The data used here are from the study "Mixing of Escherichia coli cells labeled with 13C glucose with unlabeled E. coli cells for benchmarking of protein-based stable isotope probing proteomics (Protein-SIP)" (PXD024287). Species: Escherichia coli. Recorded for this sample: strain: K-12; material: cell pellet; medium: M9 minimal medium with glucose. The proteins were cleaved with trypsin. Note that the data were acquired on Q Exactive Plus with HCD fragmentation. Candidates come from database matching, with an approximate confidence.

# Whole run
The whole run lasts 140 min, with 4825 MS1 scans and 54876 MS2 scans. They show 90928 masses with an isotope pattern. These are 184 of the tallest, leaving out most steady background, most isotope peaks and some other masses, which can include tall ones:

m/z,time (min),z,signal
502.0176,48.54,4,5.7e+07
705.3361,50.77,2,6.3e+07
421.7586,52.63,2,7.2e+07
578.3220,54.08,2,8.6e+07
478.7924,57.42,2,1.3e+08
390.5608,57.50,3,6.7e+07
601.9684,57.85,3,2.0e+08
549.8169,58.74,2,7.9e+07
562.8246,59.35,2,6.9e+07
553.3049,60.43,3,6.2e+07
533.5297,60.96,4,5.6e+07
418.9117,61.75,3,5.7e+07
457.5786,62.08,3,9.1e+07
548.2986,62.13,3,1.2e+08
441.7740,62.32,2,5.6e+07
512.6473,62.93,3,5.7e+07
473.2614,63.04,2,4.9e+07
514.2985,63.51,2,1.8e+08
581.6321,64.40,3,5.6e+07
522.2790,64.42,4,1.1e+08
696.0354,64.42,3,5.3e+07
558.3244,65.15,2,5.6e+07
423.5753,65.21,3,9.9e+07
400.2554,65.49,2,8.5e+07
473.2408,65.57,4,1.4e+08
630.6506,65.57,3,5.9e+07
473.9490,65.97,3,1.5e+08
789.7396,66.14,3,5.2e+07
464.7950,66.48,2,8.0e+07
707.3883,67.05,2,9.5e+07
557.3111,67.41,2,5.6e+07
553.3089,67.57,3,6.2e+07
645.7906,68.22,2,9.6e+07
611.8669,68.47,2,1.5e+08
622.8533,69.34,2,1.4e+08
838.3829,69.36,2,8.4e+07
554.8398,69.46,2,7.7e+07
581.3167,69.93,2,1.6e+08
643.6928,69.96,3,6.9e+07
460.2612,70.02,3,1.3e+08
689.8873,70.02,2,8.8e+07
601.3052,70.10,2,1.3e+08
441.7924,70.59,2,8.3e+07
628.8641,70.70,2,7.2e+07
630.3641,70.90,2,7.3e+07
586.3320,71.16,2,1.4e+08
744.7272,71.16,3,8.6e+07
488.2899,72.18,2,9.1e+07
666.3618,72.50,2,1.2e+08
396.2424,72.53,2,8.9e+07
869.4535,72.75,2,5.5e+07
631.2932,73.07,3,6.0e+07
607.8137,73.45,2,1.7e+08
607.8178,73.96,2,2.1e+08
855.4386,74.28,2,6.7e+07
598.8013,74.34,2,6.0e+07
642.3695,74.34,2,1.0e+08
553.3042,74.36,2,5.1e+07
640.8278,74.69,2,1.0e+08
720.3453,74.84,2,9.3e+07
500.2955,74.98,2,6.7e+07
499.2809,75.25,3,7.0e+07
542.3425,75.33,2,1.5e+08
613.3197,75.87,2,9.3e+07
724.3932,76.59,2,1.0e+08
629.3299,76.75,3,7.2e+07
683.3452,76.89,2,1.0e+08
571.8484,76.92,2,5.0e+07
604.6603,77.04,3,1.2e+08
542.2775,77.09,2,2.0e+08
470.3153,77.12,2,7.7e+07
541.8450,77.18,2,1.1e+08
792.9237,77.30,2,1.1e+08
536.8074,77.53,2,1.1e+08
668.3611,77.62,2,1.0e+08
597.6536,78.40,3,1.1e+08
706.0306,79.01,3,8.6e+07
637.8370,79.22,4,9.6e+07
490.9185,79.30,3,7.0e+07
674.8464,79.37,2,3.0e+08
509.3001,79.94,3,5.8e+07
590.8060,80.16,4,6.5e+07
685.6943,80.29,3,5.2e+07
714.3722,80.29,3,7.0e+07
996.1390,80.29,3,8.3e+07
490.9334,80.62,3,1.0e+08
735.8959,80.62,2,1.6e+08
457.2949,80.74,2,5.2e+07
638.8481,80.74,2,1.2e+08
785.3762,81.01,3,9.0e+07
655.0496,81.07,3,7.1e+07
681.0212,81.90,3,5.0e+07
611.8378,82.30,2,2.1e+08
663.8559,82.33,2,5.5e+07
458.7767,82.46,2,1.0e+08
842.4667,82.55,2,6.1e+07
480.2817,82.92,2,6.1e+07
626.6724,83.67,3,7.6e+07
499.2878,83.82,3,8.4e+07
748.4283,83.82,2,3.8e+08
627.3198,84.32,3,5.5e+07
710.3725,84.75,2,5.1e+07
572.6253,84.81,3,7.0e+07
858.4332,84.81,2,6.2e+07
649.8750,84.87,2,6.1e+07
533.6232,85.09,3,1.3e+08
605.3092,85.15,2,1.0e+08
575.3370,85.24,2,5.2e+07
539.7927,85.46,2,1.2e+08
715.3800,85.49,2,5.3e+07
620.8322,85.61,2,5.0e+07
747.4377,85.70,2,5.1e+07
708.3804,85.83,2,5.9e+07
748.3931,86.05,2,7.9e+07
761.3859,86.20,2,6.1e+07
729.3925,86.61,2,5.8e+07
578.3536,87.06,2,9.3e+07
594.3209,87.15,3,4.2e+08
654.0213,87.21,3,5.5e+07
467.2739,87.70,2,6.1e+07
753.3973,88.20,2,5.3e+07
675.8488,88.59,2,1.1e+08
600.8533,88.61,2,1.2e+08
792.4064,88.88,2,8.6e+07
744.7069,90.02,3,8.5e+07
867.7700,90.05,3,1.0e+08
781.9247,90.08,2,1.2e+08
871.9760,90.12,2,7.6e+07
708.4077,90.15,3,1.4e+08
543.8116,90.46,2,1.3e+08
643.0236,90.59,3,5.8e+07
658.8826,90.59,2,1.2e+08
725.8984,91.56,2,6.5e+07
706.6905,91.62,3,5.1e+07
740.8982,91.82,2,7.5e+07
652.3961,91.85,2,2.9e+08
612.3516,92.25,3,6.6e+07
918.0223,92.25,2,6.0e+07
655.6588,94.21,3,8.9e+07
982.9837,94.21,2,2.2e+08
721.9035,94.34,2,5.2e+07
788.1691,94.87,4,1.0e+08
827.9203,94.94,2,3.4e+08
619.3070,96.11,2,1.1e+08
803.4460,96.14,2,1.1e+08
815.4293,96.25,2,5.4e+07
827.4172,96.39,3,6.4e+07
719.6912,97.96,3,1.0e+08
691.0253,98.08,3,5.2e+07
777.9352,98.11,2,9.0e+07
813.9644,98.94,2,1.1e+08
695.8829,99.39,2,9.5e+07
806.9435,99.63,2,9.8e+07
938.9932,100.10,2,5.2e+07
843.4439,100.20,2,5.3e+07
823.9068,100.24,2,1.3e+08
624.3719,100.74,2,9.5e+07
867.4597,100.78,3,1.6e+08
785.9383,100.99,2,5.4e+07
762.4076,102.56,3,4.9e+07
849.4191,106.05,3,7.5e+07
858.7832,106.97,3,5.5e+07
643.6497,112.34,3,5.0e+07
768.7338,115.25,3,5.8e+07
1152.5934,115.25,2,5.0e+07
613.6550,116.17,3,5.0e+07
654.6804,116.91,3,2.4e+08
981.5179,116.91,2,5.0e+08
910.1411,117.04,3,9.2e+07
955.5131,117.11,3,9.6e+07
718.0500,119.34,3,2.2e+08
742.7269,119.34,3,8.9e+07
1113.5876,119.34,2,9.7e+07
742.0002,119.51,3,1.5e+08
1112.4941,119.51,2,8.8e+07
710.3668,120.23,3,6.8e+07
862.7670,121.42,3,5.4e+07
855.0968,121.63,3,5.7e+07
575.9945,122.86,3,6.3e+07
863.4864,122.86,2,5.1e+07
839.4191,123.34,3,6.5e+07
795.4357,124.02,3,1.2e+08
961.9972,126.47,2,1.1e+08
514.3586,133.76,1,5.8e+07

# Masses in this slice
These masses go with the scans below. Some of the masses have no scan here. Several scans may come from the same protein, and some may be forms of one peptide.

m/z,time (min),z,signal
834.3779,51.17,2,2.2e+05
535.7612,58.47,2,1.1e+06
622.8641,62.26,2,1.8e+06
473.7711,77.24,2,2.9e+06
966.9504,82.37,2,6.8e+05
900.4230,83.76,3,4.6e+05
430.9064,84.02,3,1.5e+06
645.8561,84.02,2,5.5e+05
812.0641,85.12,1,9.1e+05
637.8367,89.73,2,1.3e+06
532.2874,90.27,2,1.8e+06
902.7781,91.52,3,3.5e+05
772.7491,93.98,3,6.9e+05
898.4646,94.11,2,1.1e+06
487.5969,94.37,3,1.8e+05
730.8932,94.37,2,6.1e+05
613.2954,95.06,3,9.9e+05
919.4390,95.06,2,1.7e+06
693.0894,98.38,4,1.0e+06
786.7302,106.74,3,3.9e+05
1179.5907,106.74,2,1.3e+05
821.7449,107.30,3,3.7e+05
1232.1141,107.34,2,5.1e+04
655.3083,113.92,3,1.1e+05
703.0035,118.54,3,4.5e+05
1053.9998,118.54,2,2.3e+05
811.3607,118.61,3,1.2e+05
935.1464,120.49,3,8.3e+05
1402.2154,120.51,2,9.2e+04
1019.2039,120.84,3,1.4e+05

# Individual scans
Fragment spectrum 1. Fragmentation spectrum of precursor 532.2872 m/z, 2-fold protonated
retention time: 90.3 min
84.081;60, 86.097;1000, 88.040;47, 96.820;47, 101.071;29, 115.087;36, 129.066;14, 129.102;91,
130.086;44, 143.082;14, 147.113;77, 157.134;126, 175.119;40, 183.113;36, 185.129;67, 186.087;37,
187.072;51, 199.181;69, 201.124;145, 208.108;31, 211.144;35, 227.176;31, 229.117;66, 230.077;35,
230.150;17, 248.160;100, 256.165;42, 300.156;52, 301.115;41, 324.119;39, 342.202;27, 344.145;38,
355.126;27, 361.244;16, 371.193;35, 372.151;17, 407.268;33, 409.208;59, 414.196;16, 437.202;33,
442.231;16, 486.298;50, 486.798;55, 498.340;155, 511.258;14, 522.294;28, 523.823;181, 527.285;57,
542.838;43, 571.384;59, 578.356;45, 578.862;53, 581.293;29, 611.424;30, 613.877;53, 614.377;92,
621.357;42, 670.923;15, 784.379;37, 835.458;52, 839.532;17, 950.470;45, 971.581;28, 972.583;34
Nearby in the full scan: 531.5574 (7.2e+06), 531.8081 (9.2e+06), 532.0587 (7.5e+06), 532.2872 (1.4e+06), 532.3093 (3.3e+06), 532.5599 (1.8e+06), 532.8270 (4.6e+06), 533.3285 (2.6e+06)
Peaks accounted for:
- y1+, 147.11
- y3+, 407.27
- y4+, 522.29
- y5+, 621.36
- y7+, 835.46
- y8+, 950.47
- b2+, 229.12
- b3+, 344.15
- y1-H2O+, 129.10
- y1-NH3+, 130.09
- a2+, 201.12
- Imm-K-NH3, 84.08
- Imm-L/I, 86.10
- Imm-D, 88.04
Top candidate: IDDVVDFLK
Probability correct: 99%
Source protein: Protein TraC (traC, P18004)

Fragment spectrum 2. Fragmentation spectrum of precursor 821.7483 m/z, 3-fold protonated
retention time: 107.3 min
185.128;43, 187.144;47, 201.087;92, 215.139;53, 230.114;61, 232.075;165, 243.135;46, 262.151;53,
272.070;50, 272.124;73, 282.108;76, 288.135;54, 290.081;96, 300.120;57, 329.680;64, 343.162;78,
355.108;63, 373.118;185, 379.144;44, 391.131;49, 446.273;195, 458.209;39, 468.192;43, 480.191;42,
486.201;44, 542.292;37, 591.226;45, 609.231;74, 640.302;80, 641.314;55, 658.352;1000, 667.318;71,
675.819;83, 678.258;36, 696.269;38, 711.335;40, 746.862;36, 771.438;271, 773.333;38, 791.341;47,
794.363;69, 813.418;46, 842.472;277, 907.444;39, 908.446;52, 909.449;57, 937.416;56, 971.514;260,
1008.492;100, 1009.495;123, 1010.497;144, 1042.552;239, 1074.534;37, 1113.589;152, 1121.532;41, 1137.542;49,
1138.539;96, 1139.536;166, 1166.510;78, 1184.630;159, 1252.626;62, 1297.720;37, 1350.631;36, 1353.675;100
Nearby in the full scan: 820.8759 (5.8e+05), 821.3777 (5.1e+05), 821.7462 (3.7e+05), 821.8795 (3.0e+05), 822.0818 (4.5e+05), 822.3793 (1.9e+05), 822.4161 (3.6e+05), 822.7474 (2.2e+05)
Peaks accounted for:
- y2+, 262.15
- y4+, 446.27
- y6+, 658.35
- y6++, 329.68
- y7+, 771.44
- y8+, 842.47
- y9+, 971.51
- y10+, 1042.55
- y11+, 1113.59
- y12+, 1184.63
- y13+, 1297.72
- b2+, 232.08
- b3+, 379.14
- b4+, 480.19
- b5+, 609.23
- b6+, 696.27
- b8+, 937.42
- b10+, 1166.51
- b12+, 1350.63
- b5-H2O+, 591.23
- b6-H2O+, 678.26
- b7-H2O+, 791.34
- int(IA), 185.13
- int(AE), 201.09
- int(QT), 230.11
- int(AAE), 272.12
- int(AAAE), 343.16
Top candidate: AC(cam)FTESIQTQIAAAEALPDAISR
Probability correct: 99%
Source protein: DnaA initiator-associating protein DiaA (diaA, P66818)
Probable second peptide in the scan: EC(cam)TLETLEEM(ox)LEK, charge 2, m/z 820.88; its peaks: b2+ 290.08, b3+ 391.13, y6+ 794.36, y7+ 907.44, y8+ 1008.49, y9+ 1137.54

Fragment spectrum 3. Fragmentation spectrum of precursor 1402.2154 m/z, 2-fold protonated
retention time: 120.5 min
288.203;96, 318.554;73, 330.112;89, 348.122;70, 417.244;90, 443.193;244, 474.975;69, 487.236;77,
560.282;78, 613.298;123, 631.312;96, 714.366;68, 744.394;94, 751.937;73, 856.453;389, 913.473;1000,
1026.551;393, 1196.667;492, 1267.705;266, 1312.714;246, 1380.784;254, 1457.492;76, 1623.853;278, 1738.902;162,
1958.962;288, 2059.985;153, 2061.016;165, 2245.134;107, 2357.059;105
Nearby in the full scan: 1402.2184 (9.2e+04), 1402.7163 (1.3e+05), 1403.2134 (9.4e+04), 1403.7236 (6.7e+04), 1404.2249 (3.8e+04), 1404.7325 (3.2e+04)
Peaks accounted for:
- y2+, 288.20
- y3+, 417.24
- y7+, 856.45
- y8+, 913.47
- y9+, 1026.55
- y11+, 1196.67
- y12+, 1267.71
- y13+, 1380.78
- y16+, 1623.85
- y17+, 1738.90
- y19+, 1958.96
- b3+, 348.12
- b5+, 560.28
- b6+, 631.31
- b7+, 744.39
- b3-H2O+, 330.11
- b4-H2O+, 443.19
- b6-H2O+, 613.30
Top candidate: DMTIVALTGYDGGELAGLLGPQDVEIR
Probability correct: 99%
Source protein: DnaA initiator-associating protein DiaA (diaA, P66818)

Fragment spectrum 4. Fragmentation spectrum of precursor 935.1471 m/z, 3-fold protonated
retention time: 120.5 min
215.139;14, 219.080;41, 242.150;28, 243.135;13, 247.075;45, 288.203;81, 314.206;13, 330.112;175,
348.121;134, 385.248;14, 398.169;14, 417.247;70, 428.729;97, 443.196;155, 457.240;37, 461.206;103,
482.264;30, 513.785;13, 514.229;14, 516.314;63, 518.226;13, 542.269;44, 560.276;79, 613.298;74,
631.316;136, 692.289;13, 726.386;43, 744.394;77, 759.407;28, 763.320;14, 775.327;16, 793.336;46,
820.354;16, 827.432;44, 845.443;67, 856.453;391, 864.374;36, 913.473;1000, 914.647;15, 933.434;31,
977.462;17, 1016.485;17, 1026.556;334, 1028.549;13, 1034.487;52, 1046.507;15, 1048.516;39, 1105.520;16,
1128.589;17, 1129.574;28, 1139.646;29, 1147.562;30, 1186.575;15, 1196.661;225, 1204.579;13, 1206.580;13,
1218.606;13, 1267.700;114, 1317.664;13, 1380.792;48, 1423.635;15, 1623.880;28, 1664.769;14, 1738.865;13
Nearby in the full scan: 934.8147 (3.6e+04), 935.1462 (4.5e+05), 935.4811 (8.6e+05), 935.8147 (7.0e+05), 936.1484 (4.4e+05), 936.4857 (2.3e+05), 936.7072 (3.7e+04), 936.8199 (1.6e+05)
The same neutral mass as scan 3, in a different charge state and at about the same time. Shared peaks include that scan's y3+, y7+, y8+, y9+, y11+, y12+, y13+ and y16+.
Peaks accounted for:
- y2+, 288.20
- y3+, 417.25
- y4+, 516.31
- y6+, 759.41
- y7+, 856.45
- y7++, 428.73
- y8+, 913.47
- y8++, 457.24
- y9+, 1026.56
- y9++, 513.79
- y10+, 1139.65
- y11+, 1196.66
- y12+, 1267.70
- y13+, 1380.79
- y16+, 1623.88
- b2+, 247.08
- b3+, 348.12
- b4+, 461.21
- b5+, 560.28
- b6+, 631.32
- b7+, 744.39
- b8+, 845.44
- b14+, 1423.64
- b17+, 1664.77
- b3-H2O+, 330.11
- b4-H2O+, 443.20
- b5-H2O+, 542.27
- b6-H2O+, 613.30
- b7-H2O+, 726.39
- b8-H2O+, 827.43
- a2+, 219.08
- int(TI), 215.14
- int(LAG), 242.15
- int(EL), 243.14
- int(TIV), 314.21
- int(GPQD), 398.17
Top candidate: DMTIVALTGYDGGELAGLLGPQDVEIR
Probability correct: 99%
Source protein: DnaA initiator-associating protein DiaA (diaA, P66818)

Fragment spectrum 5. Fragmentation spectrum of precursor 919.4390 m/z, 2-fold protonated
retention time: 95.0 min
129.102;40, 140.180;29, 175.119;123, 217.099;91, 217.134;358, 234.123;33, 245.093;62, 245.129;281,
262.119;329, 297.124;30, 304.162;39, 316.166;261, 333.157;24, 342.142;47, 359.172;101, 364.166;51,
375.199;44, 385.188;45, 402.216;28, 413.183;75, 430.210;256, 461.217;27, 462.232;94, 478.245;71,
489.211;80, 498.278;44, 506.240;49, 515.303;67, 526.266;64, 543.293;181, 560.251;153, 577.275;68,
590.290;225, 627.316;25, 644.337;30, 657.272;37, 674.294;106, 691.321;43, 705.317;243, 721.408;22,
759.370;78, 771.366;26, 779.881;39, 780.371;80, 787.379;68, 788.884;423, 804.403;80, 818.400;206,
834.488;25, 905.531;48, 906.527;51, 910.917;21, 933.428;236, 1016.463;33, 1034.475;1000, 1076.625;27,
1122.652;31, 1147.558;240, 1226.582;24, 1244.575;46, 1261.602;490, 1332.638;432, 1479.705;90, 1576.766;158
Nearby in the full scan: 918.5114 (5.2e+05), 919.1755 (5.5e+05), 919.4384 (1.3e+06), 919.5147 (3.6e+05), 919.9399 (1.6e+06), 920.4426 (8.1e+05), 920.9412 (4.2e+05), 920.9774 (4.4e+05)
Peaks accounted for:
- y1+, 175.12
- y2+, 304.16
- y3+, 375.20
- y4+, 462.23
- y5+, 590.29
- y6+, 705.32
- y7+, 818.40
- y8+, 933.43
- y9+, 1034.48
- y10+, 1147.56
- y11+, 1261.60
- y12+, 1332.64
- y13+, 1479.71
- y14+, 1576.77
- y14++, 788.88
- b2+, 262.12
- b3+, 359.17
- b4+, 506.24
- b5+, 577.28
- b6+, 691.32
- b7+, 804.40
- y9-H2O+, 1016.46
- y11-NH3+, 1244.58
- y14-H2O++, 779.88
- y14-NH3++, 780.37
- b2-NH3+, 245.09
- b3-NH3+, 342.14
- b4-NH3+, 489.21
- b5-NH3+, 560.25
- b6-NH3+, 674.29
- b7-NH3+, 787.38
- a2+, 234.12
- a4+, 478.25
- int(PF-CO), 217.13
- int(PF), 245.13
- int(PFA), 316.17
- int(FAN), 333.16
- int(NPFA), 430.21
- int(PFANI), 543.29
- int(PFANIT), 644.34
Top candidate: FNPFANITDIDQSAER
Probability correct: 99%
Source protein: Protein TraC (traC, P18004)

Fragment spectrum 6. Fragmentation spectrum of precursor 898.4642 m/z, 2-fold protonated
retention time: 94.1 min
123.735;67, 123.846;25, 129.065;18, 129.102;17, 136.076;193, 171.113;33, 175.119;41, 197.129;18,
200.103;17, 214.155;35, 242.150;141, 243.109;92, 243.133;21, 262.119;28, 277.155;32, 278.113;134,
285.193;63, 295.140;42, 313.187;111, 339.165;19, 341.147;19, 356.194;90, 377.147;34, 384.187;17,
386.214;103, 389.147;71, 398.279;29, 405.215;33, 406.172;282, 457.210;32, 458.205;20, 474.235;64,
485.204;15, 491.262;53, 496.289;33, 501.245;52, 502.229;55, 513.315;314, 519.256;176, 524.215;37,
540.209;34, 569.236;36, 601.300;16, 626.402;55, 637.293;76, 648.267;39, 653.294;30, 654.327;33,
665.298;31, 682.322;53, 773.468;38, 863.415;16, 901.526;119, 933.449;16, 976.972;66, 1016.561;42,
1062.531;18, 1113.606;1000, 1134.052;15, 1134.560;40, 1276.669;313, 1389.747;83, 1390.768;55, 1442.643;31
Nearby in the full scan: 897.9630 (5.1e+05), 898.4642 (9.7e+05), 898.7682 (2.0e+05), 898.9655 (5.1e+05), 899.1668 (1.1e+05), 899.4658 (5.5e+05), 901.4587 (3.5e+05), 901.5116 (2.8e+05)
Peaks accounted for:
- y1+, 175.12
- y4+, 513.32
- y5+, 626.40
- y6+, 773.47
- y7+, 901.53
- y8+, 1016.56
- y9+, 1113.61
- y10+, 1276.67
- y11+, 1389.75
- b2+, 278.11
- b3+, 406.17
- b4+, 519.26
- b5+, 682.32
- y4-NH3+, 496.29
- b3-NH3+, 389.15
- b4-H2O+, 501.25
- b4-NH3+, 502.23
- b5-NH3+, 665.30
- a4+, 491.26
- a5+, 654.33
- int(QL-CO), 214.16
- int(QL), 242.15
- int(NQ), 243.11
- int(LY), 277.16
- int(PDQ), 341.15
- int(NQL), 356.19
- int(QLY), 405.22
- int(PDQFL), 601.30
- Imm-Y, 136.08
Top candidate: YNQLYPDQFLPLQR at M+1
Probability correct: 99%
Source protein: Protein TraC (traC, P18004)

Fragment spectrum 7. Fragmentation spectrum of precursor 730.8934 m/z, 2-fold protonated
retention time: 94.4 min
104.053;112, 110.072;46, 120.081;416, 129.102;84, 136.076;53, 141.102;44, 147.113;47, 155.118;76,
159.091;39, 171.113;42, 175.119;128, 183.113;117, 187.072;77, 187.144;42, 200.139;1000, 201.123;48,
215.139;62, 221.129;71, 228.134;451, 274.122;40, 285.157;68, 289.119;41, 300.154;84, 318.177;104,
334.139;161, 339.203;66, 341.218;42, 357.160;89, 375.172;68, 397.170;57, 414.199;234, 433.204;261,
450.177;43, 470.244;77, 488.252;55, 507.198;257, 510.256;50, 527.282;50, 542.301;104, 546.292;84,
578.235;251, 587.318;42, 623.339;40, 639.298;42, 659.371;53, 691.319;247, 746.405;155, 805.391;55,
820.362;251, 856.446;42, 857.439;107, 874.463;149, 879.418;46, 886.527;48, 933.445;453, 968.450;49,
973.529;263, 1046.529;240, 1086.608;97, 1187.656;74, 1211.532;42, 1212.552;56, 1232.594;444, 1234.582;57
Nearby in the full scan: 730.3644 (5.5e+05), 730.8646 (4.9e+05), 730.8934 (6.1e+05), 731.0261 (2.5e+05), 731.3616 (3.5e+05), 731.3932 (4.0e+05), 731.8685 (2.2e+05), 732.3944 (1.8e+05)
Peaks accounted for:
- y1+, 147.11
- y3+, 318.18
- y4+, 433.20
- y5+, 546.29
- y6+, 659.37
- y7+, 746.41
- y8+, 874.46
- y9+, 973.53
- y10+, 1086.61
- y11+, 1187.66
- b3+, 274.12
- b4+, 375.17
- b5+, 488.25
- b6+, 587.32
- y1-H2O+, 129.10
- y8-H2O+, 856.45
- y8-NH3+, 857.44
- b4-H2O+, 357.16
- b5-H2O+, 470.24
- int(LVQ), 341.22
- Imm-M, 104.05
Top candidate: AAMTLVQSLLN(deam)GNK
Probability correct: 98%
Source protein: DnaA initiator-associating protein DiaA (diaA, P66818)

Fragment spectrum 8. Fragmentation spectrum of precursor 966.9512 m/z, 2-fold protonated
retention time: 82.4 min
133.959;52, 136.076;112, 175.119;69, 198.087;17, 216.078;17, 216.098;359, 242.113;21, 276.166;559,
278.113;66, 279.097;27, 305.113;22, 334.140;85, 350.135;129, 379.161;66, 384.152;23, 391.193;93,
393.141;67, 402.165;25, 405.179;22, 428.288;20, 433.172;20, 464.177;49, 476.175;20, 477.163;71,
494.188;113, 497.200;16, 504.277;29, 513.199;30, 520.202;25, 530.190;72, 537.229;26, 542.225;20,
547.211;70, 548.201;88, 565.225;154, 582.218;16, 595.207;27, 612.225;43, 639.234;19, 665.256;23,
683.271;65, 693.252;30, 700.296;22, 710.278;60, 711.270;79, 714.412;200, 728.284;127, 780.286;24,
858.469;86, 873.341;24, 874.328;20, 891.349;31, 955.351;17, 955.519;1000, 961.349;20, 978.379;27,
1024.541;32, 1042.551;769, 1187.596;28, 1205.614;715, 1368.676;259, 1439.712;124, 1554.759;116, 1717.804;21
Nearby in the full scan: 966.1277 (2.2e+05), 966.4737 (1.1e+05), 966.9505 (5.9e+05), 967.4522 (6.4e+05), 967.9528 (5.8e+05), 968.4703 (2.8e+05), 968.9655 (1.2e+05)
Peaks accounted for:
- y1+, 175.12
- y2+, 276.17
- y3+, 391.19
- y4+, 504.28
- y6+, 714.41
- y8+, 858.47
- y9+, 955.52
- y10+, 1042.55
- y11+, 1205.61
- y12+, 1368.68
- y13+, 1439.71
- y15+, 1717.80
- b2+, 216.10
- b3+, 379.16
- b4+, 494.19
- b5+, 565.23
- b6+, 728.28
- b7+, 891.35
- b8+, 978.38
- y10-H2O+, 1024.54
- y11-H2O+, 1187.60
- b2-H2O+, 198.09
- b4-H2O+, 476.18
- b4-NH3+, 477.16
- b5-H2O+, 547.21
- b5-NH3+, 548.20
- b6-H2O+, 710.28
- b7-H2O+, 873.34
- b7-NH3+, 874.33
- b8-NH3+, 961.35
- a5+, 537.23
- a6+, 700.30
- int(SPG), 242.11
- int(NY), 278.11
- int(YD), 279.10
- int(YDA), 350.14
- int(NYD), 393.14
- int(YSPG), 405.18
- int(NYDA), 464.18
- int(YDAY), 513.20
- Imm-Y, 136.08
Top candidate: TNYDAYYSPGSPLLDTR
Probability correct: 99%
Source protein: Vitamin B12 transporter BtuB (btuB, P06129)

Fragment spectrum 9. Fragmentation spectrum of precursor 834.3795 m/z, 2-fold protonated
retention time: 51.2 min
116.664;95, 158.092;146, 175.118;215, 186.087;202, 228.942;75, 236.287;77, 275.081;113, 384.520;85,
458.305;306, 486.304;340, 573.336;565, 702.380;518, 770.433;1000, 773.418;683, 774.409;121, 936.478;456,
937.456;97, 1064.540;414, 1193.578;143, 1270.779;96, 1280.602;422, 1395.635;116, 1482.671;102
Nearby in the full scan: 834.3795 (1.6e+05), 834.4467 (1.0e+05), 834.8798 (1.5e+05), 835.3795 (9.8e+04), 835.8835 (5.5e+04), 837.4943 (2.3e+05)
Peaks accounted for:
- y1+, 175.12
- y4+, 486.30
- y5+, 573.34
- y6+, 702.38
- y7+, 773.42
- y8+, 936.48
- y9+, 1064.54
- y10+, 1193.58
- y11+, 1280.60
- y12+, 1395.64
- y13+, 1482.67
- b2+, 186.09
- a2+, 158.09
Top candidate: NASDSEQYAESPTIR
Probability correct: 99%
Source protein: Protein TraC (traC, P18004)

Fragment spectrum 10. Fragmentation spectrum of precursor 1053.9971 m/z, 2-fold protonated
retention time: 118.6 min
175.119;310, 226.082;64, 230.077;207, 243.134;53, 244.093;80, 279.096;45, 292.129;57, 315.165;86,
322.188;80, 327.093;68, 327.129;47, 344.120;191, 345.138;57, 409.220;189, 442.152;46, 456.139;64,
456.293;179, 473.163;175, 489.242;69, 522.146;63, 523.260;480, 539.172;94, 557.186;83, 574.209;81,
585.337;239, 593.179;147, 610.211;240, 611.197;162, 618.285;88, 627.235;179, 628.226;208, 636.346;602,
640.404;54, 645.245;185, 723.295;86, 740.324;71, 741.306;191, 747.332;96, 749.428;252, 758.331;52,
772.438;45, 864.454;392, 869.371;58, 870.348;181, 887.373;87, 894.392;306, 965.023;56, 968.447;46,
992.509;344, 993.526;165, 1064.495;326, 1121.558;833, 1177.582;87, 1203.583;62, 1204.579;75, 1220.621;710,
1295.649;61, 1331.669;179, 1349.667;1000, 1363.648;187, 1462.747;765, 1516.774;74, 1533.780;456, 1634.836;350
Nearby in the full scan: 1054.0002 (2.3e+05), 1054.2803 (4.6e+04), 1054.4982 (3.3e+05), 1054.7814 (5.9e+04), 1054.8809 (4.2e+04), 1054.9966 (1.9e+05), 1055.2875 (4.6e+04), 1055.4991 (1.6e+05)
Peaks accounted for:
- y1+, 175.12
- y2+, 322.19
- y3+, 409.22
- y4+, 523.26
- y5+, 636.35
- y6+, 749.43
- y7+, 864.45
- y8+, 992.51
- y9+, 1121.56
- y10+, 1220.62
- y11+, 1349.67
- y12+, 1462.75
- y13+, 1533.78
- y14+, 1634.84
- b2+, 230.08
- b3+, 344.12
- b4+, 473.16
- b5+, 574.21
- b6+, 645.25
- b7+, 758.33
- b8+, 887.37
- y11-H2O+, 1331.67
- y13-NH3+, 1516.77
- b3-NH3+, 327.09
- b4-NH3+, 456.14
- b5-NH3+, 557.19
- b6-H2O+, 627.24
- b6-NH3+, 628.23
- b7-H2O+, 740.32
- b7-NH3+, 741.31
- b8-H2O+, 869.37
- b8-NH3+, 870.35
- int(NE-H2O), 226.08
- int(LE), 243.13
- int(NE), 244.09
- int(LNS), 315.17
- int(NET-H2O), 327.13
- int(NET), 345.14
Top candidate: DNNETALEVEQDILNSFR
Probability correct: 99%
Source protein: Protein TraC (traC, P18004)

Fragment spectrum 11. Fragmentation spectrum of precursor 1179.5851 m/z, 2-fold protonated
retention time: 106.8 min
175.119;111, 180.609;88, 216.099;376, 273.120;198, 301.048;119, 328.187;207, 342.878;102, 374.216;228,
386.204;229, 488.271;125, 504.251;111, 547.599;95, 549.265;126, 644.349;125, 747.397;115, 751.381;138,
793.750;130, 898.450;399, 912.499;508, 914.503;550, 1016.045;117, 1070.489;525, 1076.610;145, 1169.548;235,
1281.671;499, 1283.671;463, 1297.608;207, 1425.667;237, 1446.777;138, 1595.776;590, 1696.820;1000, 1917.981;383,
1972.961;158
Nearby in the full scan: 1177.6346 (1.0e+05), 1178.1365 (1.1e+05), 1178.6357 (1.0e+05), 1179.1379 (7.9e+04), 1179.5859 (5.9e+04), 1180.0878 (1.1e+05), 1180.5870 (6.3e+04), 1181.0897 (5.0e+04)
Peaks accounted for:
- y1+, 175.12
- y4+, 374.22
- y7+, 751.38
- y8+, 898.45
- y10+, 1070.49
- y11+, 1169.55
- y12+, 1297.61
- y13+, 1425.67
- y15+, 1595.78
- y16+, 1696.82
- y18+, 1972.96
- b2+, 216.10
- b3+, 273.12
- b4+, 386.20
- b5+, 549.27
- b6-H2O+, 644.35
Top candidate: NTGIYLTGLQQVGDFTFEGAAR
Probability correct: 99%
Source protein: Vitamin B12 transporter BtuB (btuB, P06129)

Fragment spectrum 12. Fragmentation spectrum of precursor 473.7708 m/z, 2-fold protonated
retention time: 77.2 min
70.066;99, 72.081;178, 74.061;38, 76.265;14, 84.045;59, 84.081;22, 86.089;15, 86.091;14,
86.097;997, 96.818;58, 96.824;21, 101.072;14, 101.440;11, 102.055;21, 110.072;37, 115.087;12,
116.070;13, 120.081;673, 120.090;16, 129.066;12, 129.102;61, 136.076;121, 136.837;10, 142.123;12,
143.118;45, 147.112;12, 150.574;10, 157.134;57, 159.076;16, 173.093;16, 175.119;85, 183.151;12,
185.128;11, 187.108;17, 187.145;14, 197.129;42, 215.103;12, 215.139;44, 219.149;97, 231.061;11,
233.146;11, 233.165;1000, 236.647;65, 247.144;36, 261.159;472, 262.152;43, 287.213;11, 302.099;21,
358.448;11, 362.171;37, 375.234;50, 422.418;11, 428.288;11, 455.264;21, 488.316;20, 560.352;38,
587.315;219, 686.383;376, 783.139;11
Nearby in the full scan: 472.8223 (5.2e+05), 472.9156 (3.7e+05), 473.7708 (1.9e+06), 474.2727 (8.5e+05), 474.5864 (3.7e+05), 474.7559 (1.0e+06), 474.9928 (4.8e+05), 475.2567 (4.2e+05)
Peaks accounted for:
- y1+, 175.12
- y2+, 262.15
- y3+, 375.23
- y4++, 236.65
- y5+, 587.32
- y6+, 686.38
- b2+, 261.16
- y4-NH3+, 455.26
- a2+, 233.17
- int(VD-CO), 187.11
- int(VD), 215.10
- int(FV-CO), 219.15
- int(FV), 247.14
- int(FVD), 362.17
- Imm-P, 70.07
- Imm-V, 72.08
- Imm-L/I, 86.10
- Imm-F, 120.08
Top candidate: LFVDPLSR
Probability correct: 99%
Source protein: Protein TraC (traC, P18004)

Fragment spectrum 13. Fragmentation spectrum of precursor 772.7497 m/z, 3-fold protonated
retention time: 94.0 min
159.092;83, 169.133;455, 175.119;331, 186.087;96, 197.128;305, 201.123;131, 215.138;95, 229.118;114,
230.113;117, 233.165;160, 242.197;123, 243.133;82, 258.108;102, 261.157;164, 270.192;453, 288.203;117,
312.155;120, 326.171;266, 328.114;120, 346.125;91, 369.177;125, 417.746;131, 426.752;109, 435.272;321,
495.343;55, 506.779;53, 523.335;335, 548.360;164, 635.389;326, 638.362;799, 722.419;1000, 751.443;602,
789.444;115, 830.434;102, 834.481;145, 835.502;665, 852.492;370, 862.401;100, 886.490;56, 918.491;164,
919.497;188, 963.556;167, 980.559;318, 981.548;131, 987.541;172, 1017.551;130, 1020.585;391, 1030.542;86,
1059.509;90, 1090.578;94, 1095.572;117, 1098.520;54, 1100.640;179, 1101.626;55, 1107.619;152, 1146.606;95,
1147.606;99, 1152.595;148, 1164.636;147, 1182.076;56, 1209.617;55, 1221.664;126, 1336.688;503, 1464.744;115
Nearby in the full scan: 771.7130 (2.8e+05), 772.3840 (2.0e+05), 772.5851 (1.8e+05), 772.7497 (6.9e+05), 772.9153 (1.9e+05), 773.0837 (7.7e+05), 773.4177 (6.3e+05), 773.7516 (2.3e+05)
Peaks accounted for:
- y1+, 175.12
- y2+, 288.20
- y3+, 435.27
- y4+, 548.36
- y5+, 635.39
- y6+, 722.42
- y7+, 835.50
- y8+, 963.56
- y9+, 1020.59
- y10+, 1107.62
- y11+, 1164.64
- y12+, 1221.66
- y13+, 1336.69
- y14+, 1464.74
- b2+, 270.19
- b5+, 523.34
- b6+, 638.36
- b7+, 751.44
- b8+, 852.49
- b8++, 426.75
- b9+, 980.56
- b10+, 1095.57
- b11+, 1152.60
- b12+, 1209.62
- y10-NH3+, 1090.58
- y11-NH3+, 1147.61
- b8-H2O+, 834.48
- b8-H2O++, 417.75
- a2+, 242.20
- a5+, 495.34
- int(GQ), 186.09
- int(IT-H2O), 197.13
- int(LS), 201.12
- int(IT), 215.14
- int(DI), 229.12
- int(TQ), 230.11
- int(IF-CO), 233.17
- int(IF), 261.16
- int(PGVD), 369.18
Top candidate: RLPGVDITQN(deam)GGSGQLSSIFIR
Probability correct: 99%
Source protein: Vitamin B12 transporter BtuB (btuB, P06129)

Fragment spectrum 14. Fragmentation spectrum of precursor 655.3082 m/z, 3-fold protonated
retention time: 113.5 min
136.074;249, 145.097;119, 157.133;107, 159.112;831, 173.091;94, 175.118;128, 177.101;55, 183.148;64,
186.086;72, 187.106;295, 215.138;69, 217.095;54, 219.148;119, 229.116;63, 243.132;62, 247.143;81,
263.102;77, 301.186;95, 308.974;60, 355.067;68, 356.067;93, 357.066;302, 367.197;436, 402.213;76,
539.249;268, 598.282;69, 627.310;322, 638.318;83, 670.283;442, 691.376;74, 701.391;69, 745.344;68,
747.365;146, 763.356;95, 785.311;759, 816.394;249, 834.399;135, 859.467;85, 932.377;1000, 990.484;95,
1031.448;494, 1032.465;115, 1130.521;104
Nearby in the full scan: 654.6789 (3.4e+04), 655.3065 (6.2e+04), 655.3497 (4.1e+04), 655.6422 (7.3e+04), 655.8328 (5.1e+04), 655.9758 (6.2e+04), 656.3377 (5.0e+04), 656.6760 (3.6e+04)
Peaks accounted for:
- y3+, 367.20
- y5+, 539.25
- y6+, 670.28
- y7+, 785.31
- y8+, 932.38
- y9+, 1031.45
- y10+, 1130.52
- b2+, 187.11
- b8+, 763.36
- b9+, 834.40
- b7-H2O+, 598.28
- b8-H2O+, 745.34
- b9-H2O+, 816.39
- a2+, 159.11
- int(VF-CO), 219.15
- int(LD), 229.12
- int(VF), 247.14
- int(FD), 263.10
- Imm-Y, 136.07
Top candidate: SVLDSGGFAVVFDMGDGYK
Probability correct: 99%
Source protein: Protein TraC (traC, P18004)

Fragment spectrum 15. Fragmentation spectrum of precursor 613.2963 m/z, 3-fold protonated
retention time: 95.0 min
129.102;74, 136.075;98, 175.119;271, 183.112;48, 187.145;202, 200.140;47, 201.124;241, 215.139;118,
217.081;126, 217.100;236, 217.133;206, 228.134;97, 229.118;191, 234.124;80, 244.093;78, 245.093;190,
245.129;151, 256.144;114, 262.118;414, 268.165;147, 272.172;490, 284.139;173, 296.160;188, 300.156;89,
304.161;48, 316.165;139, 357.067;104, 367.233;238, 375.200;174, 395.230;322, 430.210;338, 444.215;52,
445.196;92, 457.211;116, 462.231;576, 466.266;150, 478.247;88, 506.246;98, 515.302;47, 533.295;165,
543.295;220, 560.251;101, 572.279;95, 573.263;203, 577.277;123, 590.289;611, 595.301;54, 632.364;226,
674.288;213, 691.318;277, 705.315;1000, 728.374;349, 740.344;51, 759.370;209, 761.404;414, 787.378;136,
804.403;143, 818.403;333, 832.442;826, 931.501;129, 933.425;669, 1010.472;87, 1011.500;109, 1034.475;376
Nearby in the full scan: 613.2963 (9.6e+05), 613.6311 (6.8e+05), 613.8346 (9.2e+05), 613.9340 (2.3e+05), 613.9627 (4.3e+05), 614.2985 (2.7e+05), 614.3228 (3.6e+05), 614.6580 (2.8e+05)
The same neutral mass as scan 5, in a different charge state and at about the same time. Recurring here: that scan's y2+, y3+, y4+, y5+, y6+, y7+, y8+ and y9+.
Peaks accounted for:
- y1+, 175.12
- y2+, 304.16
- y3+, 375.20
- y4+, 462.23
- y5+, 590.29
- y6+, 705.32
- y7+, 818.40
- y8+, 933.43
- y9+, 1034.48
- b2+, 262.12
- b5+, 577.28
- b6+, 691.32
- b7+, 804.40
- y5-H2O+, 572.28
- y5-NH3+, 573.26
- b2-NH3+, 245.09
- b5-NH3+, 560.25
- b6-NH3+, 674.29
- b7-NH3+, 787.38
- a2+, 234.12
- int(IT-CO), 187.15
- int(NI-CO), 200.14
- int(DI-CO), 201.12
- int(IT), 215.14
- int(TD), 217.08
- int(PF-CO), 217.13
- int(NI), 228.13
- int(DI), 229.12
- int(DQ), 244.09
- int(PF), 245.13
- int(PFA), 316.17
- int(NPFA), 430.21
- int(TDID), 445.20
- int(PFANI), 543.30
Top candidate: FNPFANITDIDQSAER
Probability correct: 99%
Source protein: Protein TraC (traC, P18004)

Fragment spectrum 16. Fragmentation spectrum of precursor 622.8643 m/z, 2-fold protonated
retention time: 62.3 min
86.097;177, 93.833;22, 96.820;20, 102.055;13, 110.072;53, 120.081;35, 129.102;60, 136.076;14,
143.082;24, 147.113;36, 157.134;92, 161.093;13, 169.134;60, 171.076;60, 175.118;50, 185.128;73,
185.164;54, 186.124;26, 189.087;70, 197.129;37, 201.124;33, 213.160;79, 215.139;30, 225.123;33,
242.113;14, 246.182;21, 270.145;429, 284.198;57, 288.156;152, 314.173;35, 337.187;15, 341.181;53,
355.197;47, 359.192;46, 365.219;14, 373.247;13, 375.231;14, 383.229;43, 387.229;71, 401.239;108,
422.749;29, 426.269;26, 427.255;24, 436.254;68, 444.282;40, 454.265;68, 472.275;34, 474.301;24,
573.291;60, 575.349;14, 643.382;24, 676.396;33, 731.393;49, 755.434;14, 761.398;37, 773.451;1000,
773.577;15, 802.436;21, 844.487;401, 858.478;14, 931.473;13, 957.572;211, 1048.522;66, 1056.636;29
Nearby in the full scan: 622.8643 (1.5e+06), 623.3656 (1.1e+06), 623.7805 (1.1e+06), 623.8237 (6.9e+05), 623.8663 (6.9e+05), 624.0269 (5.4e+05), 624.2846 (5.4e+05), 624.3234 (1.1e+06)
Peaks accounted for:
- y1+, 175.12
- y3+, 375.23
- y4+, 474.30
- y5+, 575.35
- y6+, 676.40
- y7+, 773.45
- y7++, 387.23
- y8+, 844.49
- y8++, 422.75
- y9+, 957.57
- y10+, 1056.64
- b2+, 189.09
- b3+, 288.16
- b4+, 401.24
- b5+, 472.28
- y7-H2O+, 755.43
- b2-H2O+, 171.08
- b3-H2O+, 270.15
- b4-H2O+, 383.23
- b5-H2O+, 454.27
- a2+, 161.09
- a4+, 373.25
- a5+, 444.28
- int(LA-CO), 157.13
- int(LA), 185.13
- int(VL-CO), 185.16
- int(TV), 201.12
- int(VL), 213.16
- int(VLA), 284.20
- Imm-L/I, 86.10
Top candidate: STVLAPTTVVTR
Probability correct: 99%
Source protein: Vitamin B12 transporter BtuB (btuB, P06129)

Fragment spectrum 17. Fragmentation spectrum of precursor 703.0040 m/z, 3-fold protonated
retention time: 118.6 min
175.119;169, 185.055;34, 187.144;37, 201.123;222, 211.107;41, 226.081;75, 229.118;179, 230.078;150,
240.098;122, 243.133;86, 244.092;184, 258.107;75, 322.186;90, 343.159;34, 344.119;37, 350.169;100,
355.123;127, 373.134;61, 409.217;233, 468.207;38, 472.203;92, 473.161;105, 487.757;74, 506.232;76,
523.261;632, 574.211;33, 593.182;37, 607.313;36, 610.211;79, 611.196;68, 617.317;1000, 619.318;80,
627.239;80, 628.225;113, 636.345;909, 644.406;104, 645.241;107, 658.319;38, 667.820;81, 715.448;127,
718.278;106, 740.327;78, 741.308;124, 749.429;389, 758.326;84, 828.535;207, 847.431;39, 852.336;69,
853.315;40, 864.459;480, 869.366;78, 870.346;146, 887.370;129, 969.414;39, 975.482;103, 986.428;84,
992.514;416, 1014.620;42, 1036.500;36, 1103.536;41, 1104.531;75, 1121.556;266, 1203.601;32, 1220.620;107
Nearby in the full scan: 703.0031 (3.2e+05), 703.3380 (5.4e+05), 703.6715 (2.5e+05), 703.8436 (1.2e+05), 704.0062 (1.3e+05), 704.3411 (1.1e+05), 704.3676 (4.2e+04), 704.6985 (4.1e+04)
The same neutral mass as scan 10, in a different charge state and at about the same time. Recurring here: that scan's y3+, y4+, y5+, y6+, y7+, y8+, y9+ and y10+.
Peaks accounted for:
- y1+, 175.12
- y2+, 322.19
- y3+, 409.22
- y4+, 523.26
- y5+, 636.35
- y6+, 749.43
- y7+, 864.46
- y8+, 992.51
- y9+, 1121.56
- y10+, 1220.62
- b2+, 230.08
- b3+, 344.12
- b4+, 473.16
- b5+, 574.21
- b6+, 645.24
- b7+, 758.33
- b8+, 887.37
- b9+, 986.43
- y4-NH3+, 506.23
- y5-NH3+, 619.32
- y7-NH3+, 847.43
- y8-NH3+, 975.48
- y8-H2O++, 487.76
- y9-H2O+, 1103.54
- y9-NH3+, 1104.53
- y10-NH3+, 1203.60
- b6-H2O+, 627.24
- b6-NH3+, 628.23
- b7-H2O+, 740.33
- b7-NH3+, 741.31
- b8-H2O+, 869.37
- b8-NH3+, 870.35
- b9-NH3+, 969.41
- int(EV-CO), 201.12
- int(EV-H2O), 211.11
- int(NE-H2O), 226.08
- int(EV), 229.12
- int(EQ-H2O), 240.10
- int(LE), 243.13
- int(NE), 244.09
- int(EQ), 258.11
- int(EQD-H2O), 355.12
- int(EQD), 373.13
- int(VEQD), 472.20
Top candidate: DNNETALEVEQDILNSFR
Probability correct: 99%
Source protein: Protein TraC (traC, P18004)

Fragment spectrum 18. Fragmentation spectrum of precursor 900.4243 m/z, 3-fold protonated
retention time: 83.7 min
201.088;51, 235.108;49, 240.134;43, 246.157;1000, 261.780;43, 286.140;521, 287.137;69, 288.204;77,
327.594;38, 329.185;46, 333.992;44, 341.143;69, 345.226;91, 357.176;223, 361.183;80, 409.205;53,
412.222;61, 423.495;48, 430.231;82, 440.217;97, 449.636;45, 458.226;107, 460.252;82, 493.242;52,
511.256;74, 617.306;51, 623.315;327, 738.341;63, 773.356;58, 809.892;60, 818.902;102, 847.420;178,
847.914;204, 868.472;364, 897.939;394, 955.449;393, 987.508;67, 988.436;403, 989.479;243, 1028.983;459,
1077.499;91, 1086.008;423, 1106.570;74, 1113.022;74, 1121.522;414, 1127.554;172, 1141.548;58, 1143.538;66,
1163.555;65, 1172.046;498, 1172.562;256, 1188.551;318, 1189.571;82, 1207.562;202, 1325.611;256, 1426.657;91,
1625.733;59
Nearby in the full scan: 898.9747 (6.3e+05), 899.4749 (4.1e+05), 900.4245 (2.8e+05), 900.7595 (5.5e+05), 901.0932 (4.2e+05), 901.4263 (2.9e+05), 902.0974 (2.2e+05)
Peaks accounted for:
- y2+, 246.16
- y3+, 361.18
- y4+, 460.25
- y5+, 623.32
- y6+, 738.34
- y8+, 988.44
- y10+, 1188.55
- y11+, 1325.61
- y12+, 1426.66
- y14++, 818.90
- y15++, 847.42
- y16++, 897.94
- y17++, 955.45
- y18++, 1028.98
- y19++, 1086.01
- y20++, 1121.52
- y21++, 1172.05
- y22++, 1207.56
- b3+, 286.14
- b4+, 357.18
- b5+, 458.23
- y14-H2O++, 809.89
- y19-NH3++, 1077.50
- y20-NH3++, 1113.02
- b5-H2O+, 440.22
- b6-H2O+, 511.26
- a5+, 430.23
- int(EA), 201.09
- int(TAN), 287.14
- y15++ iso1, 847.91
Top candidate: GVEATANFDTGPLTHTVSYDYVDAR
Probability correct: 99%
Source protein: Vitamin B12 transporter BtuB (btuB, P06129)

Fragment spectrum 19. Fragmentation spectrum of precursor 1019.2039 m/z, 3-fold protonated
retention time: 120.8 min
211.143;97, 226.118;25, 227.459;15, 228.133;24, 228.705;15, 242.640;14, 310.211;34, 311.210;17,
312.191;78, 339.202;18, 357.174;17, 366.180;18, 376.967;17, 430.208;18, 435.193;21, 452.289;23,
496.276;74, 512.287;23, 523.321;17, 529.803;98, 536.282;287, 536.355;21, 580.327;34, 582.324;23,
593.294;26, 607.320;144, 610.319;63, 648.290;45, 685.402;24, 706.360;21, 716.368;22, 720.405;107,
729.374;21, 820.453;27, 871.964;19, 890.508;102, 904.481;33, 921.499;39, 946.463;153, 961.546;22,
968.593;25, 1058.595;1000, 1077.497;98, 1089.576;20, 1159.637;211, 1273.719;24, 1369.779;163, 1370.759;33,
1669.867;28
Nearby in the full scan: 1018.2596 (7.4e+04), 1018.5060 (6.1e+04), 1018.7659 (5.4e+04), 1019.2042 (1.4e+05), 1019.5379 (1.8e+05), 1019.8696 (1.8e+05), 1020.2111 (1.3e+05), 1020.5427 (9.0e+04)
Peaks accounted for:
- y4+, 536.28
- y5+, 607.32
- y6+, 720.41
- y8+, 890.51
- y9+, 961.55
- y10+, 1058.60
- y10++, 529.80
- y11+, 1159.64
- y11++, 580.33
- y13+, 1369.78
- y13++, 685.40
- y16+, 1669.87
- b4+, 435.19
- b6+, 648.29
- b9+, 946.46
- b10+, 1077.50
- int(PL), 211.14
- int(PAG), 226.12
- int(NL), 228.13
- int(PLV), 310.21
- int(PLT), 312.19
- int(PAGL), 339.20
- int(ANLM), 430.21
- int(PAGLL), 452.29
- int(PLVAD), 496.28
- int(PAGLLA), 523.32
- int(PLVADN), 610.32
Top candidate: AESFNVANLMPLVADNPLTPAGLLAPTYR
Probability correct: 90%
Source protein: Protein TraC (traC, P18004)

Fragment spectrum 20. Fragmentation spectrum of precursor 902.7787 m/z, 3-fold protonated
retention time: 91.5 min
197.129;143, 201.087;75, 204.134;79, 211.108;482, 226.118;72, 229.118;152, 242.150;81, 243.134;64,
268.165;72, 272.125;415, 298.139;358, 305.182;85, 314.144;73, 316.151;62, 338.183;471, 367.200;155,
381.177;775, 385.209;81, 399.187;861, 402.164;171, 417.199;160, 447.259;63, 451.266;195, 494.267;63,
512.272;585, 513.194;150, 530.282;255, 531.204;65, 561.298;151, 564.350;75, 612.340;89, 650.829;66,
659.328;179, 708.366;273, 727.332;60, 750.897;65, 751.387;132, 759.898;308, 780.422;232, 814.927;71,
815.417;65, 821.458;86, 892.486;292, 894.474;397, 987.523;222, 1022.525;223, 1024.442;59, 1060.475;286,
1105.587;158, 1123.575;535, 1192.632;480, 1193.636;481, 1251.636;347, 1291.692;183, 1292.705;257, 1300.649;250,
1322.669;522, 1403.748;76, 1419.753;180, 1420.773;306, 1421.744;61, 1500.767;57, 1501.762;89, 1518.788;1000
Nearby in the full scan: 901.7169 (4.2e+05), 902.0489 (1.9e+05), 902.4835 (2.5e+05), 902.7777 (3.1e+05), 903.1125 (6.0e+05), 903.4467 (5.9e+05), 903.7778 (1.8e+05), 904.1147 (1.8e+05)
Peaks accounted for:
- y2+, 338.18
- y3+, 451.27
- y4+, 564.35
- y6+, 780.42
- y7+, 894.47
- y8+, 1022.53
- y9+, 1123.58
- y10+, 1251.64
- y11+, 1322.67
- y12+, 1421.74
- y13+, 1518.79
- y13++, 759.90
- b2+, 229.12
- b3+, 316.15
- b4+, 417.20
- b5+, 530.28
- b6+, 659.33
- b10+, 1060.48
- y13-NH3+, 1501.76
- y13-H2O++, 750.90
- y13-NH3++, 751.39
- y14-H2O++, 814.93
- y14-NH3++, 815.42
- b2-H2O+, 211.11
- b3-H2O+, 298.14
- b4-H2O+, 399.19
- b5-H2O+, 512.27
- int(PV), 197.13
- int(QP), 226.12
- int(LE), 243.13
- int(PVA), 268.17
- int(NAQ), 314.14
- int(SENA), 402.16
Top candidate: (ac)-SVSTLESENAQPVAQTQNSELIYR
Probability correct: 99%
Source protein: Xanthine permease XanP (xanP, P0AGN1)

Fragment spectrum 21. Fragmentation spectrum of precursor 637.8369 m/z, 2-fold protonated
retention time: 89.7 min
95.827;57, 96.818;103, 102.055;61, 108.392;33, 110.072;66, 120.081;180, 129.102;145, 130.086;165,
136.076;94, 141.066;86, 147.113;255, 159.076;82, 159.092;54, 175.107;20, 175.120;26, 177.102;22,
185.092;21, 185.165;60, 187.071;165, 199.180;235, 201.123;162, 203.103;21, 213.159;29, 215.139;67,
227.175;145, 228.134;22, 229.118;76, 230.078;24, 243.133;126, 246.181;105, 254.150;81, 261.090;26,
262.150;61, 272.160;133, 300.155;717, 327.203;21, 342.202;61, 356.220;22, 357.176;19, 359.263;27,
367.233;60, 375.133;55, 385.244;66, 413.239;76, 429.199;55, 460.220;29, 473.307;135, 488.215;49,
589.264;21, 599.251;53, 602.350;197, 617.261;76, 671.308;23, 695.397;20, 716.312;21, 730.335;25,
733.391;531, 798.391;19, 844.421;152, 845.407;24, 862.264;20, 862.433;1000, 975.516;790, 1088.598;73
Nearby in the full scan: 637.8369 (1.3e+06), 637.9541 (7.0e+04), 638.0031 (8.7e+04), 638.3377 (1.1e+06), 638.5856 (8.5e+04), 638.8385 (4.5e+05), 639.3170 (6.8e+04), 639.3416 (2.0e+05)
Peaks accounted for:
- y1+, 147.11
- y2+, 246.18
- y3+, 359.26
- y4+, 473.31
- y5+, 602.35
- y6+, 733.39
- y7+, 862.43
- y8+, 975.52
- y9+, 1088.60
- b2+, 187.07
- b3+, 300.16
- b4+, 413.24
- y1-H2O+, 129.10
- y1-NH3+, 130.09
- y7-H2O+, 844.42
- y7-NH3+, 845.41
- a2+, 159.08
- a3+, 272.16
- a4+, 385.24
- int(LV-CO), 185.17
- int(IL-CO), 199.18
- int(DI-CO), 201.12
- int(LV), 213.16
- int(LE-CO), 215.14
- int(IL), 227.18
- int(NL), 228.13
- int(DI), 229.12
- int(LE), 243.13
- int(EM), 261.09
- int(NLV), 327.20
- int(DIL), 342.20
- int(ILE), 356.22
- int(ENL), 357.18
- int(MEN), 375.13
- int(MENL), 488.22
- Imm-E, 102.06
Top candidate: ADILEMENLVK
Probability correct: 99%
Source protein: Protein TraC (traC, P18004)

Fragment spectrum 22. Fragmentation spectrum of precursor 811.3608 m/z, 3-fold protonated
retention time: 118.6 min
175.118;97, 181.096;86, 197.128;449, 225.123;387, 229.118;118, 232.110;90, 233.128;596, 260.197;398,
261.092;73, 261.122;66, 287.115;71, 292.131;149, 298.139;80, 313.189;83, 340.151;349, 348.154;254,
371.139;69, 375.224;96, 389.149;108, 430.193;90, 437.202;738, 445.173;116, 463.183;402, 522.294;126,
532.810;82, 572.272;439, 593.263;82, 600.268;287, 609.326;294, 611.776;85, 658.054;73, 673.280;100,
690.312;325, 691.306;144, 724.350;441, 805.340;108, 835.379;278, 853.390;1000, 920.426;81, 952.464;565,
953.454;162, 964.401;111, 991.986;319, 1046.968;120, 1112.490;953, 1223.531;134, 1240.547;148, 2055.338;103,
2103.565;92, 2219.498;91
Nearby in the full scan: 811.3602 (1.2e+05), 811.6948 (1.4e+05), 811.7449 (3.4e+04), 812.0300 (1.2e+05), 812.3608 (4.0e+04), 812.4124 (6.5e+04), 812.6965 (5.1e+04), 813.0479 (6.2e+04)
Peaks accounted for:
- y2+, 260.20
- y3+, 375.22
- y4+, 522.29
- y5+, 609.33
- y6+, 724.35
- y7+, 853.39
- y8+, 952.46
- y9+, 1112.49
- y10+, 1240.55
- y17++, 1046.97
- b2+, 225.12
- b3+, 340.15
- b4+, 437.20
- b5+, 600.27
- y7-H2O+, 835.38
- y10-NH3+, 1223.53
- y10-H2O++, 611.78
- a2+, 197.13
- a5+, 572.27
- int(LD), 229.12
- int(PY-CO), 233.13
- int(PY), 261.12
- int(YQ), 292.13
- int(PYS), 348.15
- int(C(cam)VE-H2O), 371.14
- int(C(cam)VE), 389.15
- int(SDLN), 430.19
- int(DPYS), 463.18
- int(PYSDLN), 690.31
Top candidate: (pyro)-QLDPYSDLNYQC(cam)VEDSFDLK
Probability correct: 99%
Source protein: Protein TraC (traC, P18004)

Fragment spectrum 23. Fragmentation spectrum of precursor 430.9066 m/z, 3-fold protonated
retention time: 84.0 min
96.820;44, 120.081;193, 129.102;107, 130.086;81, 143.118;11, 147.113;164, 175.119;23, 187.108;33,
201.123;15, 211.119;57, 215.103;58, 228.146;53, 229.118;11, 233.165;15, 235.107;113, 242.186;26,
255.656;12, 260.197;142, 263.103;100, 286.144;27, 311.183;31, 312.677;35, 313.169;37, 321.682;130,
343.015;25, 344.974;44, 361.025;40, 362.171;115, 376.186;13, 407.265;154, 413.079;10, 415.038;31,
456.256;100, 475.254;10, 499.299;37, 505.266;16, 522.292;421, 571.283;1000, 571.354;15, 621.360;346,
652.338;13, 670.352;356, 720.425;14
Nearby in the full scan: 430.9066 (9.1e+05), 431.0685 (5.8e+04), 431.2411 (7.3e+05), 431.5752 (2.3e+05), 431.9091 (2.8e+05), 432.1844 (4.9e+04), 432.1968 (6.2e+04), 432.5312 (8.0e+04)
Compared with scan 1, the neutral mass is about 227.14 Da heavier. The peaks in common include that scan's y1+, y3+, y4+ and y5+. Moved by the same mass: scan 1's b2+ to 456.26 (b4+ here), b3+ to 571.28 (b5+ here).
Peaks accounted for:
- y1+, 147.11
- y2+, 260.20
- y3+, 407.27
- y4+, 522.29
- y5+, 621.36
- y5++, 311.18
- y6+, 720.43
- b2+, 228.15
- b4+, 456.26
- b5+, 571.28
- b5++, 286.14
- b6+, 670.35
- y1-H2O+, 129.10
- y1-NH3+, 130.09
- y2-H2O+, 242.19
- y4-NH3+, 505.27
- b2-NH3+, 211.12
- b6-H2O+, 652.34
- int(DV-CO), 187.11
- int(ID-CO), 201.12
- int(DV), 215.10
- int(ID), 229.12
- int(DF-CO), 235.11
- int(DF), 263.10
- int(VDF), 362.17
- int(DFL), 376.19
- int(VDFL), 475.25
- Imm-F, 120.08
Top candidate: ARIDDVVDFLK
Probability correct: 99%
Source protein: Protein TraC (traC, P18004)

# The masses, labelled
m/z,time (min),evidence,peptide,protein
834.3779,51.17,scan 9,NASDSEQYAESPTIR,traC
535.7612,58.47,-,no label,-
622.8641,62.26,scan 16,STVLAPTTVVTR,btuB
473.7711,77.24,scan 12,LFVDPLSR,traC
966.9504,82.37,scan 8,TNYDAYYSPGSPLLDTR,btuB
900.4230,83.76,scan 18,GVEATANFDTGPLTHTVSYDYVDAR,btuB
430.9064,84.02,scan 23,ARIDDVVDFLK,traC
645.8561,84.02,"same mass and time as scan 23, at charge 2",ARIDDVVDFLK,traC
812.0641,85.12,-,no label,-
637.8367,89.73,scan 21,ADILEMENLVK,traC
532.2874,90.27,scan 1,IDDVVDFLK,traC
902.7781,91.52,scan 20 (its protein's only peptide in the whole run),(ac)-SVSTLESENAQPVAQTQNSELIYR,xanP (rests on one peptide)
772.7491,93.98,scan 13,RLPGVDITQN(deam)GGSGQLSSIFIR,btuB
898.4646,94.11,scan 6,YNQLYPDQFLPLQR at M+1,traC
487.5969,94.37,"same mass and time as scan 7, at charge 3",AAMTLVQSLLN(deam)GNK,diaA
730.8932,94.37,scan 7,AAMTLVQSLLN(deam)GNK,diaA
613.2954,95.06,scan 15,FNPFANITDIDQSAER,traC
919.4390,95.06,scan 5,FNPFANITDIDQSAER,traC
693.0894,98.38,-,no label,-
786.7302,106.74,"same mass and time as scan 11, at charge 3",NTGIYLTGLQQVGDFTFEGAAR,btuB
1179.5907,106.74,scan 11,NTGIYLTGLQQVGDFTFEGAAR,btuB
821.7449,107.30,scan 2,AC(cam)FTESIQTQIAAAEALPDAISR,diaA
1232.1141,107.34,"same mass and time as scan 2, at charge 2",AC(cam)FTESIQTQIAAAEALPDAISR,diaA
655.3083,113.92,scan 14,SVLDSGGFAVVFDMGDGYK,traC
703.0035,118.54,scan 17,DNNETALEVEQDILNSFR,traC
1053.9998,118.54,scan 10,DNNETALEVEQDILNSFR,traC
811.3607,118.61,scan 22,(pyro)-QLDPYSDLNYQC(cam)VEDSFDLK,traC
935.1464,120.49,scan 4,DMTIVALTGYDGGELAGLLGPQDVEIR,diaA
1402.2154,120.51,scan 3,DMTIVALTGYDGGELAGLLGPQDVEIR,diaA
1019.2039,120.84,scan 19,AESFNVANLMPLVADNPLTPAGLLAPTYR,traC

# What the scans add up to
- Scans 1, 5, 6, 9, 10, 12, 14, 15, 17, 19, 21, 22 and 23: 11 peptides of Protein TraC (traC, P18004). These scans cover residues 174-184, 226-245, 375-392, 434-462, 502-520, 538-553, 591-616, 769-782 and 812-819 of its 875 residues.
- Scans 2, 3, 4 and 7: 3 peptides of DnaA initiator-associating protein DiaA (diaA, P66818). These scans cover residues 7-43 and 136-162 of its 196 residues.
- Scans 8, 11, 13, 16 and 18: 5 peptides of Vitamin B12 transporter BtuB (btuB, P06129). These scans cover residues 40-51, 68-89, 247-263, 357-378 and 483-507 of its 614 residues.